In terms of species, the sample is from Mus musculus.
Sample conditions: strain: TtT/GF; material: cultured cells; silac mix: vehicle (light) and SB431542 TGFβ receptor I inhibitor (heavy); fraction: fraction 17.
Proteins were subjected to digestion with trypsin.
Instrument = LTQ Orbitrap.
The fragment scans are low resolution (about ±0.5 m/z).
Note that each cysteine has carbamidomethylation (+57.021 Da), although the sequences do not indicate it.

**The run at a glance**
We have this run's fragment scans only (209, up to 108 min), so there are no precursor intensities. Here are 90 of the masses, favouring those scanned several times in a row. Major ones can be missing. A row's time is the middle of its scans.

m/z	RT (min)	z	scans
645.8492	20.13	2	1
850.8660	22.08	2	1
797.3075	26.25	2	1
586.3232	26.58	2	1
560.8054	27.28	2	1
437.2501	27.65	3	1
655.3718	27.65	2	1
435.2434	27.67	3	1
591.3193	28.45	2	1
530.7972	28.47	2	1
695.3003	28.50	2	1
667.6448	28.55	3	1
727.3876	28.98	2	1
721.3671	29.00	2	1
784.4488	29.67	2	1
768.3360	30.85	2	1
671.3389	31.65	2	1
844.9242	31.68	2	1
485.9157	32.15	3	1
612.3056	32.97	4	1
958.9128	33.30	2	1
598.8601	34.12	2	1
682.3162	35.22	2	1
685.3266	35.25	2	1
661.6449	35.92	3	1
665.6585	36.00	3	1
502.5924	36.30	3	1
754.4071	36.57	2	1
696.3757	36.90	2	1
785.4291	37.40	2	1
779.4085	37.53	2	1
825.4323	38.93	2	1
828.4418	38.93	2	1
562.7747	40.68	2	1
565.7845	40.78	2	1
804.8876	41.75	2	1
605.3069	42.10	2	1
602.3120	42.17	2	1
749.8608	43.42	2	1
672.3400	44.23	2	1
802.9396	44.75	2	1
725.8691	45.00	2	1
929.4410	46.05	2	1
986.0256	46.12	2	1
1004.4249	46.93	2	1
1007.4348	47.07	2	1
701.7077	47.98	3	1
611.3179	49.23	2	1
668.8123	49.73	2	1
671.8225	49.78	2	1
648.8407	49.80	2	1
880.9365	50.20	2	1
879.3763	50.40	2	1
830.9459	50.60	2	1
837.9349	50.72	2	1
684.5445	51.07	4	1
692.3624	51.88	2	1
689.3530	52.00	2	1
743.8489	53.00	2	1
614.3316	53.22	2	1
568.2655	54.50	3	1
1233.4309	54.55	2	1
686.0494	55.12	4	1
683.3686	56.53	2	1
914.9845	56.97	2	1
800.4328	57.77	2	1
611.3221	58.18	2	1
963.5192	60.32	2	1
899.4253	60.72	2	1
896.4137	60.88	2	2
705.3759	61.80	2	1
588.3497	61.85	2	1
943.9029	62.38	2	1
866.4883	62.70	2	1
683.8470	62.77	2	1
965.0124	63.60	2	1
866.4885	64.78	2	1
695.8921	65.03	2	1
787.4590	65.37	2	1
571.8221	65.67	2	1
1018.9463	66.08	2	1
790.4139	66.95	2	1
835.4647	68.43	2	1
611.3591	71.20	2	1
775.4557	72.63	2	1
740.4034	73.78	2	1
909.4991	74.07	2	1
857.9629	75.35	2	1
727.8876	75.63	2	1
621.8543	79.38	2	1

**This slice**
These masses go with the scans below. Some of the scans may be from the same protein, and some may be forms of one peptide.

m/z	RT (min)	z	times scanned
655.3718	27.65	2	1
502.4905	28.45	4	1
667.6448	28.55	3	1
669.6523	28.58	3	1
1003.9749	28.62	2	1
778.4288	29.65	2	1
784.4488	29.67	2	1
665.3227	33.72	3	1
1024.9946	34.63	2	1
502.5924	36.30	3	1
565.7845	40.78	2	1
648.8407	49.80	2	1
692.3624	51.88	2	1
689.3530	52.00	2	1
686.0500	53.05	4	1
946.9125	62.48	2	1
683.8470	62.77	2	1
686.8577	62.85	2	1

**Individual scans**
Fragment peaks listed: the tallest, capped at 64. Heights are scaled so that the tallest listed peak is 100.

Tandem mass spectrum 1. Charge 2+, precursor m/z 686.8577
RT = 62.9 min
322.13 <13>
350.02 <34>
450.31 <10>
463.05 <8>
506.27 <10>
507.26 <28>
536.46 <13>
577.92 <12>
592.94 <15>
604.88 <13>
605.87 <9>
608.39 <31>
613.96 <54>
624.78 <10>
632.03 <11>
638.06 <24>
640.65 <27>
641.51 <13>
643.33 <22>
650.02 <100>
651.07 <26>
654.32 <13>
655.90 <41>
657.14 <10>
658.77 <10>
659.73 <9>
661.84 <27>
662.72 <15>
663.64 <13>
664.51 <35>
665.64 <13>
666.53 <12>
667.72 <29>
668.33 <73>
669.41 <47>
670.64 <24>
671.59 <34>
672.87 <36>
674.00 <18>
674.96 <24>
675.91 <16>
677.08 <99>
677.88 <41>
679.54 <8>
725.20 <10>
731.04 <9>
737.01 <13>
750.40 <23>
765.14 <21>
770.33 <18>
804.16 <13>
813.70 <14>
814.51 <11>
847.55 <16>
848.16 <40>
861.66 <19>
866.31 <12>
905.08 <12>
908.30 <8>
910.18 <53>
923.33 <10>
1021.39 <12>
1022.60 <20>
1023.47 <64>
First choice: YWLCAATGPSIK(+6)
Conf.: confident, 99%
Source protein: Small ribosomal subunit protein RACK1 (Rack1, P68040)
Matched peaks:
322.13 a2
350.02 b2
450.31 y4
463.05 b3
507.26 y5
608.39 y6
750.40 y8
866.31 b7
923.33 b8
1023.47 y10

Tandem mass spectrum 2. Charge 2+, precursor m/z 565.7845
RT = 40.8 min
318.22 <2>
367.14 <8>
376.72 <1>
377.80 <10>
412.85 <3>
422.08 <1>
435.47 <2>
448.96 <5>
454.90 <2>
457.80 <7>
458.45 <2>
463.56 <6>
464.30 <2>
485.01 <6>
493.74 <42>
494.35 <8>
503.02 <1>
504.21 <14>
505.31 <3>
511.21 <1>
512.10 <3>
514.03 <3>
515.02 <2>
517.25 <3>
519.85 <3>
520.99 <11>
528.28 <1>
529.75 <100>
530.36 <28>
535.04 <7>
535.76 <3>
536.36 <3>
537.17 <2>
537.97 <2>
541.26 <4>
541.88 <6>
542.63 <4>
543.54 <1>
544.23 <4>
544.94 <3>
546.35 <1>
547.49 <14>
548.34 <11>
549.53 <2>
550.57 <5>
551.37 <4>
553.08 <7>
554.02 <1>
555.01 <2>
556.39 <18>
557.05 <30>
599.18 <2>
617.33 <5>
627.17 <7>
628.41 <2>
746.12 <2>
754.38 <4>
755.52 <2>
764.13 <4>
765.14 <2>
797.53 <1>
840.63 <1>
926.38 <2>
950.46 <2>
First choice: GFGDHIHWR(+6)
Conf.: confident, 99%
Source protein: Thioredoxin domain-containing protein 12 (Txndc12, Q9CQU0)
Matched peaks:
367.14 y2
377.80 y5^2
504.21 y3
505.31 y3 13C
514.03 b5
557.05 prec-H2O^2
617.33 y4
627.17 b6
754.38 y5
755.52 y5 13C
950.46 b8

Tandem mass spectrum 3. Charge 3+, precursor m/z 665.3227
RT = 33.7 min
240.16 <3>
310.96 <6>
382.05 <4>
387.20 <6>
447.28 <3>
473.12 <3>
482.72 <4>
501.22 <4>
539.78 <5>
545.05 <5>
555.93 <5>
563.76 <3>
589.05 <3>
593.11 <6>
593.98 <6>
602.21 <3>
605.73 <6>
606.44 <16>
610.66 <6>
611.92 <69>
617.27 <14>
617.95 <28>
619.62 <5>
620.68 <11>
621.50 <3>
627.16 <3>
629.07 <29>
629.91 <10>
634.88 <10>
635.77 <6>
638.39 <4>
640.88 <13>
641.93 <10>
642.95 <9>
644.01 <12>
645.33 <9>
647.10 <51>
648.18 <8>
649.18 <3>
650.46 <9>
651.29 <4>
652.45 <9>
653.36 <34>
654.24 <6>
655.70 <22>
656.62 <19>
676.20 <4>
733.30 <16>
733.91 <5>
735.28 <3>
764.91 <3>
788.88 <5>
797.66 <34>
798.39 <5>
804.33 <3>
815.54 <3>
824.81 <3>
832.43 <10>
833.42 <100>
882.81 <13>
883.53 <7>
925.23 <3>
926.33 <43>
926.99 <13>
First choice: AASVAENCINYQQGTPHK(+6)
Conf.: confident, 99%
Source protein: Latexin (Lxn, P70202)
Matched peaks:
387.20 y3
539.78 y9^2
652.45 b12-H2O^2
733.30 y12^2
797.66 y13^2
833.42 y14^2
882.81 y15^2
926.33 y16^2

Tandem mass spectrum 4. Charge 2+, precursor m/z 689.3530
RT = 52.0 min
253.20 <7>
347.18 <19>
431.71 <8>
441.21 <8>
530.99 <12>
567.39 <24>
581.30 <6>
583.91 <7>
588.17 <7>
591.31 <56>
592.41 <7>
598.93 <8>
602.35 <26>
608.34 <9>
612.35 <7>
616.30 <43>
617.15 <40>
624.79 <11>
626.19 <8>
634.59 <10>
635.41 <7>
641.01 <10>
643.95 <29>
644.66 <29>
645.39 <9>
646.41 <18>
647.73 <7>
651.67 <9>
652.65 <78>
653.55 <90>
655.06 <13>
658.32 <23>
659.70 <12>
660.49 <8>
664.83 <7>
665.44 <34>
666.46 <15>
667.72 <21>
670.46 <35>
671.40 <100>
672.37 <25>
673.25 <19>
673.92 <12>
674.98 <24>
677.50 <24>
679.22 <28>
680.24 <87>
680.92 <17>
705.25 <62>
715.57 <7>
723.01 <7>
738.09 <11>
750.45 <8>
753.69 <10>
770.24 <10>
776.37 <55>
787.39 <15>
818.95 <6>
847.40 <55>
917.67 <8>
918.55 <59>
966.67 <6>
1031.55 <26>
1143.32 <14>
First choice: CSVLAAANPVYGR
Conf.: confident, 99%
Source protein: DNA replication licensing factor MCM3 (Mcm3, P25206)
Matched peaks:
347.18 b3
591.31 y5
592.41 y5 13C
602.35 b6
680.24 prec-H2O^2
705.25 y6
770.24 b8-NH3
776.37 y7
787.39 b8
847.40 y8
918.55 y9
1031.55 y10

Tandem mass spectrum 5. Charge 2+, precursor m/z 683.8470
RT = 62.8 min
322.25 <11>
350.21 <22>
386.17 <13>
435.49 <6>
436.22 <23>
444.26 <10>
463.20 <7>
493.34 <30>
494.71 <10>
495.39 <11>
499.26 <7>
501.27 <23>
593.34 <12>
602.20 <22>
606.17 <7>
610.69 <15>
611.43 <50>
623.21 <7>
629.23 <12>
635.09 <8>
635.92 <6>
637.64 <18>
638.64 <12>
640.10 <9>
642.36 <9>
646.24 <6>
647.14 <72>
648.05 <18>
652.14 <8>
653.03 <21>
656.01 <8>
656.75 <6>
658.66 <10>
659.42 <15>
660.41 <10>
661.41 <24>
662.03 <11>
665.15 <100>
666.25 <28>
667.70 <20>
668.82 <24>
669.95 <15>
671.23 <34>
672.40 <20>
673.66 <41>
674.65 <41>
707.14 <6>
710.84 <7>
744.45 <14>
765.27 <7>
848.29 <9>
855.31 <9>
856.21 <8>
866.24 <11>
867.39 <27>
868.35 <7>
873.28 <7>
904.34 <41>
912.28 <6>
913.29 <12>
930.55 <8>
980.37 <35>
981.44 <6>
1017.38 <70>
Compared with scan 1, this peptide measures about 6.02 Da lighter. Shared peaks include that scan's b2, b3 and b7. Moved by the same mass: that scan's y4 to 444.26, y5 to 501.27, y6 to 602.20, y8 to 744.45, y10 to 1017.38.
First choice: YWLCAATGPSIK
Conf.: confident, 99%
Source protein: Small ribosomal subunit protein RACK1 (Rack1, P68040)
Matched peaks:
322.25 a2
350.21 b2
444.26 y4
463.20 b3
501.27 y5
602.20 y6
606.17 b4-NH3
623.21 b4
673.66 y7
674.65 prec-H2O^2
744.45 y8
765.27 b6
848.29 b7-H2O
866.24 b7
904.34 y9
1017.38 y10

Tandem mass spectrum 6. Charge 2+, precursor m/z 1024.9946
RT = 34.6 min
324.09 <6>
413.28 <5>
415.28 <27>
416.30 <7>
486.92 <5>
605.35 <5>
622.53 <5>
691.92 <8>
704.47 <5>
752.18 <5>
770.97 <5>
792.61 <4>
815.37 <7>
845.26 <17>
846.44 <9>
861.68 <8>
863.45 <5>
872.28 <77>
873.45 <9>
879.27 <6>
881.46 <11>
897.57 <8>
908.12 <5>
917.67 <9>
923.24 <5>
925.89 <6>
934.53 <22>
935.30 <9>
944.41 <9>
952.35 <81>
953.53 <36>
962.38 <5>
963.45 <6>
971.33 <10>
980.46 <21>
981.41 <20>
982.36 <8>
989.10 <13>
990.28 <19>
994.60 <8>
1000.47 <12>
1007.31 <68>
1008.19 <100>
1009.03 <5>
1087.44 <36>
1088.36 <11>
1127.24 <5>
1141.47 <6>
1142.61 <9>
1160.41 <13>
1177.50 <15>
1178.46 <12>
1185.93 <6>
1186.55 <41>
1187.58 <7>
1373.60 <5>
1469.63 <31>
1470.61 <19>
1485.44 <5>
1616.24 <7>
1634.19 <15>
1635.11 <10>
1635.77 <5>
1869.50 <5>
First choice: GFSSSNPSVVSQPASSDPHR(+6)
Conf.: confident, 99%
Source protein: Disabled homolog 2 (Dab2, P98078)
Matched peaks:
415.28 y3
416.30 y3 13C
704.47 y6
792.61 y15^2
845.26 b9-H2O
863.45 b9
872.28 y8
873.45 y8 13C
879.27 y17^2
923.24 y18^2
944.41 b10-H2O
962.38 b10
1000.47 y9
1087.44 y10
1088.36 y10 13C
1160.41 b12-NH3
1177.50 b12
1178.46 b12 13C
1186.55 y11
1187.58 y11 13C
1469.63 y14
1470.61 y14 13C

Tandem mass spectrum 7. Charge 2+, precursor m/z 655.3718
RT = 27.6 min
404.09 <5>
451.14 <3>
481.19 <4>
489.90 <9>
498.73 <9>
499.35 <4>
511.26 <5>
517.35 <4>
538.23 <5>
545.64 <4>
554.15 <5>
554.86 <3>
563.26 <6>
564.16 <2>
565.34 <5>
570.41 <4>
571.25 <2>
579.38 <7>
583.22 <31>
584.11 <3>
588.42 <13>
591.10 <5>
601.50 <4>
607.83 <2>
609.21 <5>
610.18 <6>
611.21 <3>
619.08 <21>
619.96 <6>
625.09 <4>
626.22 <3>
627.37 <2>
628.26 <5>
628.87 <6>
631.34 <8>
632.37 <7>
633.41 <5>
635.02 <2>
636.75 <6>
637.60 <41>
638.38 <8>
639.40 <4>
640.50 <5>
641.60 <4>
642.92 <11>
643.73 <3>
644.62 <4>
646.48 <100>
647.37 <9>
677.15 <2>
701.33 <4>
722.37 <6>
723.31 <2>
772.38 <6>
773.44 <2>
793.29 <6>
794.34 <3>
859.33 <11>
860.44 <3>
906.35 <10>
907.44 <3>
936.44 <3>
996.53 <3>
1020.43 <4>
First choice: ALEHSALAINHK(+6)
Conf.: confident, 99%
Source protein: CTP synthase 1 (Ctps1, P70698) (or a close relative)
Matched peaks:
404.09 y3
451.14 b4
489.90 y9-H2O^2
498.73 y9^2
517.35 y4
538.23 b5
588.42 y5
591.10 b6-H2O
609.21 b6
646.48 prec-H2O^2
701.33 y6
722.37 b7
723.31 b7 13C
772.38 y7
773.44 y7 13C
793.29 b8
794.34 b8 13C
859.33 y8
860.44 y8 13C
906.35 b9
907.44 b9 13C
996.53 y9
1020.43 b10

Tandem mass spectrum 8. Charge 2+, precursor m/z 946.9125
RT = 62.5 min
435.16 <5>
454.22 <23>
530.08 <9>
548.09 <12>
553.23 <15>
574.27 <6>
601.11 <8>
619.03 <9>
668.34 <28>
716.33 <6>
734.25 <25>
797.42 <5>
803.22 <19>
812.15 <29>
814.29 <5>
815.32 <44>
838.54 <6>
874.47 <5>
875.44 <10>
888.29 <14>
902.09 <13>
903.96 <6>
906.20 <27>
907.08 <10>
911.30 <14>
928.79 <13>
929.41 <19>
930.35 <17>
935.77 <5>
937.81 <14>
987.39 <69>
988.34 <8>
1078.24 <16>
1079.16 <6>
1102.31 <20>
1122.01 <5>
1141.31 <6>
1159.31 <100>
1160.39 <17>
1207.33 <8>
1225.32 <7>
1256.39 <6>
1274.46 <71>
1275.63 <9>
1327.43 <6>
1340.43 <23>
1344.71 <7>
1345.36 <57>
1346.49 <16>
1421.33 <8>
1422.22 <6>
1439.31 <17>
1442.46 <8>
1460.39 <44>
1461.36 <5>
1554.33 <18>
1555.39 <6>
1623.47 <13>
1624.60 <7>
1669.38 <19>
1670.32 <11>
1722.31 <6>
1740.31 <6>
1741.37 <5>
First choice: LGVYDADGDGDFDVDDAK(+6)
Conf.: confident, 99%
Source protein: Aspartyl/asparaginyl beta-hydroxylase (Asph, Q8BSY0)
Matched peaks:
454.22 y4
530.08 b5-H2O
548.09 b5
553.23 y5
601.11 b6-H2O
619.03 b6
668.34 y6
716.33 b7-H2O
734.25 b7
797.42 y7-H2O
803.22 y15-H2O^2
812.15 y15^2
815.32 y7
888.29 b9-H2O
906.20 b9
907.08 b9 13C
937.81 prec-H2O^2
987.39 y9
988.34 y9 13C
1078.24 b11
1079.16 b11 13C
1102.31 y10
1141.31 y11-H2O
1159.31 y11
1160.39 y11 13C
1207.33 b12-H2O
1225.32 b12
1256.39 y12-H2O
1274.46 y12
1275.63 y12 13C
1327.43 y13-H2O
1340.43 b13
1345.36 y13
1346.49 y13 13C
1421.33 b14-H2O
1422.22 b14-H2O 13C
1439.31 b14
1442.46 y14-H2O
1460.39 y14
1461.36 y14 13C
1554.33 b15
1555.39 b15 13C
1623.47 y15
1624.60 y15 13C
1669.38 b16
1670.32 b16 13C

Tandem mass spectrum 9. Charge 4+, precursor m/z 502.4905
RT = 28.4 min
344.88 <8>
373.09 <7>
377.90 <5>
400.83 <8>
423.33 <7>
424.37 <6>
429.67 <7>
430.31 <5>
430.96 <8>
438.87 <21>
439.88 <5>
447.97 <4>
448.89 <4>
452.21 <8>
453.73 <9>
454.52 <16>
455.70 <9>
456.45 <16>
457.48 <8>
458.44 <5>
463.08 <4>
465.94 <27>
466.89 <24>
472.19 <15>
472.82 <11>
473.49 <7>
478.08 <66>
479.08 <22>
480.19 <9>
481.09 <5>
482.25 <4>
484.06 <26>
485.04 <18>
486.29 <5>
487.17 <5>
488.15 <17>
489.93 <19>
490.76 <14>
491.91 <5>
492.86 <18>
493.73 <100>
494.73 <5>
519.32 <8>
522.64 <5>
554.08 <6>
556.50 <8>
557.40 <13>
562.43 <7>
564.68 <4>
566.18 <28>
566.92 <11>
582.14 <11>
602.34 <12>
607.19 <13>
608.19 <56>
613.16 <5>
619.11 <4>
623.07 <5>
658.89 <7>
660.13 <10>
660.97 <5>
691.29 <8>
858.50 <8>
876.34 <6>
First choice: GQHEVHGMPSANAHNTWK(+6)
Conf.: confident, 99%
Source protein: Stromal cell-derived factor 2-like protein 1 (Sdf2l1, Q9ESP1)
Matched peaks:
438.87 b8^2 or y7^2
452.21 b4
478.08 b9-H2O^2
566.18 b11^2 or y10^2
608.19 y16^3
658.89 b13^2
691.29 y5

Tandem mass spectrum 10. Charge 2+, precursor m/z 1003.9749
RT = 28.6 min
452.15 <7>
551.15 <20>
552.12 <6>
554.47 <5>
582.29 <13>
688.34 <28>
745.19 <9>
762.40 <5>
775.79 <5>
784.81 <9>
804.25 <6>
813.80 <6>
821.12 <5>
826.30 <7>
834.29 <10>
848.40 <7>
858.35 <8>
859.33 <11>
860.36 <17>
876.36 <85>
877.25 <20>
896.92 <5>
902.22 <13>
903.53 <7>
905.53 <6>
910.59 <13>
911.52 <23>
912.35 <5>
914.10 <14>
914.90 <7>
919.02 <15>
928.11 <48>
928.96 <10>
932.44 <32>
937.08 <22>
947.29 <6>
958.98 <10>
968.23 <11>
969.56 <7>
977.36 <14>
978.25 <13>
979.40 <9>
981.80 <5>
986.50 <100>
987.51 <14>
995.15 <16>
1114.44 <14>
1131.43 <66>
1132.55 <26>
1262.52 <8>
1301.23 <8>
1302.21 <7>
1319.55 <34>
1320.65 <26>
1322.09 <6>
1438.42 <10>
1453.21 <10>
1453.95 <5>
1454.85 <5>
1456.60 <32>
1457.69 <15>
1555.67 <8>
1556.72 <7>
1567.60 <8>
First choice: GQHEVHGMPSANAHNTWK(+6)
Conf.: confident, 99%
Source protein: Stromal cell-derived factor 2-like protein 1 (Sdf2l1, Q9ESP1)
Matched peaks:
452.15 b4
551.15 b5
552.12 b5 13C
688.34 b6
745.19 b7
762.40 y6
848.40 a8
859.33 b8-NH3 or y7-NH3
876.36 y7
877.25 y7 13C
911.52 y16^2
928.11 b17^2
947.29 y8
995.15 prec-H2O^2
1114.44 b11-NH3 or y10-NH3
1131.43 y10 or b11
1262.52 y11
1319.55 y12
1320.65 y12 13C
1456.60 y13
1457.69 y13 13C
1555.67 y14
1556.72 y14 13C
1567.60 b15

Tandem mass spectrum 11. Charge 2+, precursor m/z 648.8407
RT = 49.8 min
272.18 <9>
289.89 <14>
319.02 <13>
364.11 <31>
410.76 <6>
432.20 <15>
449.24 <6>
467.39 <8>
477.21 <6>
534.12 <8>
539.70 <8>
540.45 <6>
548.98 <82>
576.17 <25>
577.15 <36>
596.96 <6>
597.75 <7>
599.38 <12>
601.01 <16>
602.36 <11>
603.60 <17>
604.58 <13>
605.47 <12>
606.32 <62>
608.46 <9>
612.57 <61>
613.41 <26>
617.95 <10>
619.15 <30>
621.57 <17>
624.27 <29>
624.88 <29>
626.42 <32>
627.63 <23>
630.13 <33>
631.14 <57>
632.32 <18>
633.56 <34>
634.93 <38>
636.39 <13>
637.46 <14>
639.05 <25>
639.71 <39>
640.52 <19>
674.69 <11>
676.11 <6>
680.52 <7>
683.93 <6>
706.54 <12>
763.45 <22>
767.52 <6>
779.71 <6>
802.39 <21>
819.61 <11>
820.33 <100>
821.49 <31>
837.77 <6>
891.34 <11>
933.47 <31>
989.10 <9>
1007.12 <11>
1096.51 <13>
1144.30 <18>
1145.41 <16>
First choice: AEYLGSCLLHK(+6)
Conf.: confident, 99%
Source protein: Long-chain-fatty-acid--CoA ligase 5 (Acsl5, Q8JZR0)
Matched peaks:
272.18 y2-H2O
289.89 y2
364.11 b3
410.76 y7^2
449.24 a4
467.39 y8^2
477.21 b4
534.12 b5
539.70 y9-H2O^2
548.98 y9^2
639.71 prec-H2O^2
763.45 y6
802.39 y7-H2O
820.33 y7
821.49 y7 13C
933.47 y8
1096.51 y9
1144.30 b10

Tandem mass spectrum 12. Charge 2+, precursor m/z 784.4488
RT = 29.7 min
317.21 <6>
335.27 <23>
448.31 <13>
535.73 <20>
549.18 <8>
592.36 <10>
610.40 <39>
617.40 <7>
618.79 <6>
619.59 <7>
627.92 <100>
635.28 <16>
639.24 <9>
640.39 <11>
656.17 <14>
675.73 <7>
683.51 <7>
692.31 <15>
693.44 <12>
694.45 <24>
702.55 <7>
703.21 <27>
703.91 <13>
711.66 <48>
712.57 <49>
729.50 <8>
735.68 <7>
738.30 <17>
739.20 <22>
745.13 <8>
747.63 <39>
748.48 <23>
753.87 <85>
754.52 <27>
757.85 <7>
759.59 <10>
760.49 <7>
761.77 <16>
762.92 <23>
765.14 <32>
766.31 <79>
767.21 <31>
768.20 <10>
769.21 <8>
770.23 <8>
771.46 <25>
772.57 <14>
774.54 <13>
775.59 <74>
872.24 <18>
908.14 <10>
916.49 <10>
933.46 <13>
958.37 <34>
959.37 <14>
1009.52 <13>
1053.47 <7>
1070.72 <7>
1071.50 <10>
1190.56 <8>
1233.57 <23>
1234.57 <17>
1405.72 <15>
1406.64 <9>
First choice: AIEALHGHELR(+6)PGR(+6)
Conf.: confident, 99%
Source protein: RNA-binding protein 14 (Rbm14, Q8C2Q3)
Matched peaks:
317.21 y3-H2O
335.27 y3
535.73 y9^2
592.36 y5-H2O or y10^2
610.40 y5
618.79 y11-H2O^2
627.92 y11^2
635.28 b6
683.51 y12-H2O^2
692.31 b7
694.45 b13^2
739.20 y6
775.59 prec-H2O^2
916.49 y8-NH3
933.46 y8
958.37 b9
959.37 b9 13C
1070.72 y9
1071.50 b10
1233.57 b11
1234.57 b11 13C

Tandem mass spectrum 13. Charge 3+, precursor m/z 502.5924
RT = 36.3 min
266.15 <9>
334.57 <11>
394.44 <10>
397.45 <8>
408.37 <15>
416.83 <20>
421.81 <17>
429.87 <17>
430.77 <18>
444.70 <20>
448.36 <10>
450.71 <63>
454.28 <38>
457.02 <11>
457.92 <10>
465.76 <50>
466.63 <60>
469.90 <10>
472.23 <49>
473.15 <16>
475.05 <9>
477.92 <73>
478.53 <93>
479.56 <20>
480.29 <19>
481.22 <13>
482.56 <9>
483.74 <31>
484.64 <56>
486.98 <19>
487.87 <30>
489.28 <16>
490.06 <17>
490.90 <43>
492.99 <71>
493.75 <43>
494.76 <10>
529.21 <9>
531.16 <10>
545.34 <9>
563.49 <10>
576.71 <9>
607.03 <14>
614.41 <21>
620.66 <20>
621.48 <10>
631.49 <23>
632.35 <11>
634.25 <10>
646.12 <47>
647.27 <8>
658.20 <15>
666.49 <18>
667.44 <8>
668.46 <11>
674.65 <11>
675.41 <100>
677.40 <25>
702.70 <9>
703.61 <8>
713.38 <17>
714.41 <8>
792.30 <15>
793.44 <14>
First choice: GVSHGQFFDQHLK(+6)
Conf.: confident, 99%
Source protein: Alpha-1,3-mannosyl-glycoprotein 2-beta-N-acetylglucosaminyltransferase (Mgat1, P27808)
Matched peaks:
266.15 y2
397.45 y6^2
430.77 b8^2
450.71 y11^3
483.74 y12^3
531.16 y4
563.49 y9^2
646.12 y5
647.27 y5 13C
675.41 y11^2
677.40 b12^2
713.38 b7
714.41 b7 13C

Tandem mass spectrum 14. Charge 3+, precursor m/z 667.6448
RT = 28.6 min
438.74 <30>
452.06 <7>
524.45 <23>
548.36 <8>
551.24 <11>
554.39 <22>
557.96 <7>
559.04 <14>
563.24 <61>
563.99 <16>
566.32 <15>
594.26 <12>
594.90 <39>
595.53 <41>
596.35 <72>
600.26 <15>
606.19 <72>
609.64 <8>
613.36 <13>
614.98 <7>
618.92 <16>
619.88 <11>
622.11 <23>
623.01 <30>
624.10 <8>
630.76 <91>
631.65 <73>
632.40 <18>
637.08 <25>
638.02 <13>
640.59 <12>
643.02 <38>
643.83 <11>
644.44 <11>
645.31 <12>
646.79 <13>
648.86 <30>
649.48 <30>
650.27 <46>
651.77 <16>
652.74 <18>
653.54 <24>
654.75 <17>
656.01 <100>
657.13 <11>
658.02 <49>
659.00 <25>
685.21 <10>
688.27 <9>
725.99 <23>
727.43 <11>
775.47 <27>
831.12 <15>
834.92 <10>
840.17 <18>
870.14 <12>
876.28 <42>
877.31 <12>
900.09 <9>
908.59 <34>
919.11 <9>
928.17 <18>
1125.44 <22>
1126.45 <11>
Against scan 9, this peptide measures about 6.02 Da lighter. Recurring here: scan 9's b4. Moved by the same mass, divided by the ion's charge: that scan's y5 to 685.21, y16^3 to 606.19.
First choice: GQHEVHGMPSANAHNTWK
Conf.: confident, 99%
Source protein: Stromal cell-derived factor 2-like protein 1 (Sdf2l1, Q9ESP1)
Matched peaks:
438.74 b8^2 or y12^3
452.06 b4
548.36 y4
551.24 b5
563.24 y10^2
566.32 b11^2
606.19 y16^3
648.86 y17^3
685.21 y5
688.27 b6
725.99 y13^2
727.43 b14^2 or b7-H2O
775.47 y14^2 or b15-H2O^2
834.92 b16^2
840.17 y15^2
876.28 b8
877.31 b8 13C
908.59 y16^2
928.17 b17^2
1125.44 y10
1126.45 y10 13C

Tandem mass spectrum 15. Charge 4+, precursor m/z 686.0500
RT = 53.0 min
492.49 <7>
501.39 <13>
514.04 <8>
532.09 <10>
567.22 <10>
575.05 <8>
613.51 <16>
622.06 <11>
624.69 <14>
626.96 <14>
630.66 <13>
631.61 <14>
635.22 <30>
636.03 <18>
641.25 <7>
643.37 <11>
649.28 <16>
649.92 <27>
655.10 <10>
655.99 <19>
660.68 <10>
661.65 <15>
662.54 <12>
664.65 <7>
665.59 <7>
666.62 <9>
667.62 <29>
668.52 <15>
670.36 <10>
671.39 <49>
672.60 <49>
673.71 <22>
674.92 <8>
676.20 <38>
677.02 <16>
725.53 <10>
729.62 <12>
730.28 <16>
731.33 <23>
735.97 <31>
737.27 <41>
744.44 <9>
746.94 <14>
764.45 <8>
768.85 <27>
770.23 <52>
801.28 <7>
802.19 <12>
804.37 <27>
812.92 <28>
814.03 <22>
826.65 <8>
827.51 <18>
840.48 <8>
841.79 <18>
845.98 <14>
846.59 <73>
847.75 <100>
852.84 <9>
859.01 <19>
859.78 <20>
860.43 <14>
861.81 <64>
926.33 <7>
First choice: AAGAAGGGGGEGGGGGGGAANPAGGDSAVAGDEER
Conf.: tentative, 60%
Lower-ranked matches: something unlisted, tentative, 40%
Source protein: Potassium voltage-gated channel subfamily KQT member 3 (Kcnq3, Q8K3F6), if the peptide is right
Matched peaks:
649.28 b20^2
676.20 y6
677.02 y6 13C
847.75 b25^2

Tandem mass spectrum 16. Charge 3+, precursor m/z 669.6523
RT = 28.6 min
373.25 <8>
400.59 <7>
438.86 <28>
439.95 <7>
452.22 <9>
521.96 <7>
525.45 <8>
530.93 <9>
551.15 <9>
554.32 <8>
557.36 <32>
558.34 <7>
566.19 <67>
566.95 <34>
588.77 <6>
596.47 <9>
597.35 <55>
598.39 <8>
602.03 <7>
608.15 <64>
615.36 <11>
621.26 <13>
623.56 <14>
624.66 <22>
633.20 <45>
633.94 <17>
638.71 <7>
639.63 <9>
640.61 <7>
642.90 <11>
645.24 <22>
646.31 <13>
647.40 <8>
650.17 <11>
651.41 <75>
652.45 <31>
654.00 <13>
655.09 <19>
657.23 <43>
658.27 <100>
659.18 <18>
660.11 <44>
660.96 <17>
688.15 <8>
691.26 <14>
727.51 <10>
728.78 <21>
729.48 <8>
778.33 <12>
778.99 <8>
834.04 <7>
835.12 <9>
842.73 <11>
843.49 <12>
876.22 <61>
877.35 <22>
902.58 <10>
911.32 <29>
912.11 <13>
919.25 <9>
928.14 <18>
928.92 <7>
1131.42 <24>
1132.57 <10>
Same neutral mass as scan 10, at another charge and at about the same time. The peaks in common include scan 10's b4, b5, b6, b17^2 and y16^2.
First choice: GQHEVHGMPSANAHNTWK(+6)
Conf.: confident, 99%
Source protein: Stromal cell-derived factor 2-like protein 1 (Sdf2l1, Q9ESP1)
Matched peaks:
373.25 b7^2
438.86 b8^2 or y7^2
452.22 b4
530.93 b10^2
551.15 b5
554.32 y4
566.19 y10^2 or b11^2
608.15 y16^3
660.11 y12^2
688.15 b6
691.26 y5
727.51 b14^2
728.78 y13^2
778.33 y14^2
842.73 y15^2
876.22 b8
877.35 b8 13C
911.32 y16^2
928.14 b17^2
1131.42 y10 or b11

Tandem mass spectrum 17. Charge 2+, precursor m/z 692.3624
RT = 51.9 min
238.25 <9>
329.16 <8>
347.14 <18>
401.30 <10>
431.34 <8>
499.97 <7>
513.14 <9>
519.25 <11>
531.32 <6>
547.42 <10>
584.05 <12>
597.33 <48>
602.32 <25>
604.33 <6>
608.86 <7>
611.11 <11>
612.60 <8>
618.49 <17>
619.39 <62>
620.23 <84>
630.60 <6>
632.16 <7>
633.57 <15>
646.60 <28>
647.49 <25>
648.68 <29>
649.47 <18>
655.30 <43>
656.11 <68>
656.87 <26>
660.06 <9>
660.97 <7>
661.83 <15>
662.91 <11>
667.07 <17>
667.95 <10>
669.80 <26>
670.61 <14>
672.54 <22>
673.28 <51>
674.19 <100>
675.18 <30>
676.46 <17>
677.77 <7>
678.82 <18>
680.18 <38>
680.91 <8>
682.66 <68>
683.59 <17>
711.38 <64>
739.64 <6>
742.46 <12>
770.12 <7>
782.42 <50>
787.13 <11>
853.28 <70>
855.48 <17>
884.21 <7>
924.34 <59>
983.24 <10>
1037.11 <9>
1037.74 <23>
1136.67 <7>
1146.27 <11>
Compared with scan 4, this peptide measures about 6.02 Da heavier. Recurring here: scan 4's b3 and b6. Moved by the same mass: that scan's y5 to 597.33, y6 to 711.38, y7 to 782.42, y8 to 853.28, y9 to 924.34.
First choice: CSVLAAANPVYGR(+6)
Conf.: confident, 99%
Source protein: DNA replication licensing factor MCM3 (Mcm3, P25206)
Matched peaks:
238.25 y2
329.16 b3-H2O
347.14 b3
401.30 y3
513.14 b5-H2O
519.25 y10^2
531.32 b5
597.33 y5
602.32 b6
612.60 y12^2
655.30 b7-H2O
673.28 b7
711.38 y6
782.42 y7
853.28 y8
924.34 y9
1136.67 y11

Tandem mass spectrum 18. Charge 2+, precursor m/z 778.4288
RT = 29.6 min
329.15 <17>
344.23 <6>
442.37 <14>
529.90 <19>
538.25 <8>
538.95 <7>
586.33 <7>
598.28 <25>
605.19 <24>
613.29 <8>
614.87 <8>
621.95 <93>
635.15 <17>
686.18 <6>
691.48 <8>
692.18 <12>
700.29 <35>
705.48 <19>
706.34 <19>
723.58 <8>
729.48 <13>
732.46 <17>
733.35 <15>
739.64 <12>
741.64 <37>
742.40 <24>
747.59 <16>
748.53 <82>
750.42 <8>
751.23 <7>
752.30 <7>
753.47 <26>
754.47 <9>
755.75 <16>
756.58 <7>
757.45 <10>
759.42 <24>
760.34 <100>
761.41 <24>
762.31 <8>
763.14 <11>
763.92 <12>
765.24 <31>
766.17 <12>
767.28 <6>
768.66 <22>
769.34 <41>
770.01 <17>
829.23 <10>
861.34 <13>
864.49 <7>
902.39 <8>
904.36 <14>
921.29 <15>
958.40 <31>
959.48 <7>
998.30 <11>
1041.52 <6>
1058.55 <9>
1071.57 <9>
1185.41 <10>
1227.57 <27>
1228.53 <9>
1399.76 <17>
Relative to scan 12, the neutral mass is about 12.04 Da lighter. Recurring here: scan 12's b6, b7, b9 and b10. Moved by the same mass, divided by the ion's charge: scan 12's y5 to 598.28, y8 to 921.29, y9 to 1058.55, y9^2 to 529.90, y11^2 to 621.95.
First choice: AIEALHGHELRPGR
Conf.: confident, 99%
Source protein: RNA-binding protein 14 (Rbm14, Q8C2Q3)
Matched peaks:
329.15 y3
529.90 y9^2
586.33 y10^2
598.28 y5
621.95 y11^2
635.15 b6
686.18 y12^2
691.48 b13^2
692.18 b7
769.34 prec-H2O^2
829.23 b8
864.49 y7
904.36 y8-NH3
921.29 y8
958.40 b9
959.48 b9 13C
1041.52 y9-NH3
1058.55 y9
1071.57 b10
1227.57 b11
1228.53 b11 13C

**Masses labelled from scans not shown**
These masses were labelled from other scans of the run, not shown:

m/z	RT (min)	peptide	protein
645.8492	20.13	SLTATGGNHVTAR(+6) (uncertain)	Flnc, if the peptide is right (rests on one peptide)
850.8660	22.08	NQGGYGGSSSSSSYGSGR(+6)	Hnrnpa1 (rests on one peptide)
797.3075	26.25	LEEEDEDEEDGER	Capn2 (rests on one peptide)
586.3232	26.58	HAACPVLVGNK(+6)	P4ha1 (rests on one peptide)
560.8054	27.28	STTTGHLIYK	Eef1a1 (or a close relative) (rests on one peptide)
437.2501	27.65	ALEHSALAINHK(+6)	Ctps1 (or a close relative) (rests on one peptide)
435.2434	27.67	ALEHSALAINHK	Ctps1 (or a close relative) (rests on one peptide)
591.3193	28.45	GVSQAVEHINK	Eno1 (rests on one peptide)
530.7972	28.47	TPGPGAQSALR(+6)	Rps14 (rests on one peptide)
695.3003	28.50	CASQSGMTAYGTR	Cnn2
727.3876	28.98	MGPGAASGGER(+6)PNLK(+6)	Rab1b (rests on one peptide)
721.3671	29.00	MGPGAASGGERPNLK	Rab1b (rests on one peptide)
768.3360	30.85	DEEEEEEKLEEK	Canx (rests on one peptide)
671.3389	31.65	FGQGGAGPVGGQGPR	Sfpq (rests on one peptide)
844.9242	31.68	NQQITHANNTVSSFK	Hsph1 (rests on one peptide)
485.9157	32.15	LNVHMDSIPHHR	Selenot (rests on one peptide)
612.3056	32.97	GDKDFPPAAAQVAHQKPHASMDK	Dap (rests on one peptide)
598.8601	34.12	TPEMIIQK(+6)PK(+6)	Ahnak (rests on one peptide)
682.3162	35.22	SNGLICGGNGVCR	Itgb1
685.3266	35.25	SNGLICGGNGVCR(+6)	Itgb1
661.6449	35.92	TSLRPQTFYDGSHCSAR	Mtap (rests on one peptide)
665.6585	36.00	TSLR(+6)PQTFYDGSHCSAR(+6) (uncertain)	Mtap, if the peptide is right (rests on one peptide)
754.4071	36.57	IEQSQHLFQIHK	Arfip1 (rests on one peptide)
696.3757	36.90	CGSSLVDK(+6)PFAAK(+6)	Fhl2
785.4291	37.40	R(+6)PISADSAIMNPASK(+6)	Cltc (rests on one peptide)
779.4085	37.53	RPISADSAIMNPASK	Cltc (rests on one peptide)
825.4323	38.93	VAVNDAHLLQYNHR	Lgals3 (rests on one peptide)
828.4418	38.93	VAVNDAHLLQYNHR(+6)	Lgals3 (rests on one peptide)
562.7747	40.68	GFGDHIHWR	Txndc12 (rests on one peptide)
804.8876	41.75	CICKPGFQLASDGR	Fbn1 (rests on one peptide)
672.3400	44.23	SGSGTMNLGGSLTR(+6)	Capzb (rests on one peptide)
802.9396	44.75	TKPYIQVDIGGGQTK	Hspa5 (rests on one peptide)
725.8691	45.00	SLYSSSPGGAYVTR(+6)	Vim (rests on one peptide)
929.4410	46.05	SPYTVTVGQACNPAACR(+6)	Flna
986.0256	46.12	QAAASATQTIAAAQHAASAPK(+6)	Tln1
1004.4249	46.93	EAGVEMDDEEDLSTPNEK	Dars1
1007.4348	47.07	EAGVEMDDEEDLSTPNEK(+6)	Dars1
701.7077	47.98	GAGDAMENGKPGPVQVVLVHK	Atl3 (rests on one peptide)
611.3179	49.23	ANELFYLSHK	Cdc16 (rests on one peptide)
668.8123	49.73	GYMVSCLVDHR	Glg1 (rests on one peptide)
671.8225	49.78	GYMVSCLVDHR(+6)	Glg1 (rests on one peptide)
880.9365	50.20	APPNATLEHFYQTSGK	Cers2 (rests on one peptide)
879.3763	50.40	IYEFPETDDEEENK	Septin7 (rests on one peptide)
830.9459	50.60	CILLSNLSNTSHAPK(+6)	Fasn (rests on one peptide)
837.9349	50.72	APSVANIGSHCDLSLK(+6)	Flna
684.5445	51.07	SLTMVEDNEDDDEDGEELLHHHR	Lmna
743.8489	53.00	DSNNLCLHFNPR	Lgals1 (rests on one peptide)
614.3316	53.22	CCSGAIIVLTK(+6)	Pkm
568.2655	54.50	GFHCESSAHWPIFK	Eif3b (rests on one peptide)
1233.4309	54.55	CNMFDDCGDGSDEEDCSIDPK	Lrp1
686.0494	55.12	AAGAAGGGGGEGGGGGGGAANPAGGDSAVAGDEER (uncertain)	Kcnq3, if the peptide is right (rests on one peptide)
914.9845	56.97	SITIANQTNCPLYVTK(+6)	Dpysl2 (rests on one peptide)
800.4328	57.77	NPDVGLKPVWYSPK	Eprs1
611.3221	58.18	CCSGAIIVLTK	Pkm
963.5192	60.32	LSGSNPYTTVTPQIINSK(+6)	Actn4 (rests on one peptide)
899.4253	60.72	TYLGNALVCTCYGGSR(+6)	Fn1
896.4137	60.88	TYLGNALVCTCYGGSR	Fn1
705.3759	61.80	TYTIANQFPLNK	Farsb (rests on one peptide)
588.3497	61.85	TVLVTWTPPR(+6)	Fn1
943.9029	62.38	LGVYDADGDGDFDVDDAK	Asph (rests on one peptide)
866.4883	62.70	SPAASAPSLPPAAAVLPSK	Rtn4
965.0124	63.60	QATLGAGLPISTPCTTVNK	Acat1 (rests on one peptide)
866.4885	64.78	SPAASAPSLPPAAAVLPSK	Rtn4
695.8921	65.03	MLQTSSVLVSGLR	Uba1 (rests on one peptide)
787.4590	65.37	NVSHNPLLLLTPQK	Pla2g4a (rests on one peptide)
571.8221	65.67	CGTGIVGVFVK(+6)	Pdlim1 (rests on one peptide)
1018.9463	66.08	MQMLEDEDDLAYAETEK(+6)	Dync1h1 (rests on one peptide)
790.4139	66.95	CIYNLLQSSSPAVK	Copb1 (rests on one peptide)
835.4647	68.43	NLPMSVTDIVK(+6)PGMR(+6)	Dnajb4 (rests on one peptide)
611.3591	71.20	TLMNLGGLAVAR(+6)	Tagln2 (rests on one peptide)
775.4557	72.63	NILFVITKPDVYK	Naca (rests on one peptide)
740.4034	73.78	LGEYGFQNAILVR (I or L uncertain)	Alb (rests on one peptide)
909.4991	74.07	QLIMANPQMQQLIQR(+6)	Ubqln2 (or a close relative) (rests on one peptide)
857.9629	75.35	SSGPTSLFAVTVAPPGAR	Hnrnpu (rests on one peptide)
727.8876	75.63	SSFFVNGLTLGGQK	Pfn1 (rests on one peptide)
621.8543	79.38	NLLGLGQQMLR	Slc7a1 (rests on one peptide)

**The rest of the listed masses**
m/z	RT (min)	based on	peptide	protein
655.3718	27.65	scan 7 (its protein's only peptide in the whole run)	ALEHSALAINHK(+6)	Ctps1 (or a close relative) (rests on one peptide)
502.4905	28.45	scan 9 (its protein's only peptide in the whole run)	GQHEVHGMPSANAHNTWK(+6)	Sdf2l1 (rests on one peptide)
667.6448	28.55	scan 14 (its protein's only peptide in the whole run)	GQHEVHGMPSANAHNTWK	Sdf2l1 (rests on one peptide)
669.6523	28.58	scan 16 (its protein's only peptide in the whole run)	GQHEVHGMPSANAHNTWK(+6)	Sdf2l1 (rests on one peptide)
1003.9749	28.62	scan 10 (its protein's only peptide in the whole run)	GQHEVHGMPSANAHNTWK(+6)	Sdf2l1 (rests on one peptide)
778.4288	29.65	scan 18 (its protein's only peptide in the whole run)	AIEALHGHELRPGR	Rbm14 (rests on one peptide)
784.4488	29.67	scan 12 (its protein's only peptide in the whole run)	AIEALHGHELR(+6)PGR(+6)	Rbm14 (rests on one peptide)
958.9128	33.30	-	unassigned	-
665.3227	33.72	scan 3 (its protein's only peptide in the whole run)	AASVAENCINYQQGTPHK(+6)	Lxn (rests on one peptide)
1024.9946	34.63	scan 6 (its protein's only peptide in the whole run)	GFSSSNPSVVSQPASSDPHR(+6)	Dab2 (rests on one peptide)
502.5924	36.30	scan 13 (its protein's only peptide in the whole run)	GVSHGQFFDQHLK(+6)	Mgat1 (rests on one peptide)
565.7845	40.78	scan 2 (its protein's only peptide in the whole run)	GFGDHIHWR(+6)	Txndc12 (rests on one peptide)
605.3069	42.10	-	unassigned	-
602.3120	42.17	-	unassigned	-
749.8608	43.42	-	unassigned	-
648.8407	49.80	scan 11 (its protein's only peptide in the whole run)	AEYLGSCLLHK(+6)	Acsl5 (rests on one peptide)
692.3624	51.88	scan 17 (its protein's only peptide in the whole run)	CSVLAAANPVYGR(+6)	Mcm3 (rests on one peptide)
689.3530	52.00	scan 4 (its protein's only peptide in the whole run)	CSVLAAANPVYGR	Mcm3 (rests on one peptide)
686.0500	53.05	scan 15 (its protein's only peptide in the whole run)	AAGAAGGGGGEGGGGGGGAANPAGGDSAVAGDEER (uncertain)	Kcnq3, if the peptide is right (rests on one peptide)
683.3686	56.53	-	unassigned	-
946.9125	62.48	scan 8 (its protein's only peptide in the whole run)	LGVYDADGDGDFDVDDAK(+6)	Asph (rests on one peptide)
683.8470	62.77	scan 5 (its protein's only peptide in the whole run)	YWLCAATGPSIK	Rack1 (rests on one peptide)
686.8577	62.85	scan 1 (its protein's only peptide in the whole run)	YWLCAATGPSIK(+6)	Rack1 (rests on one peptide)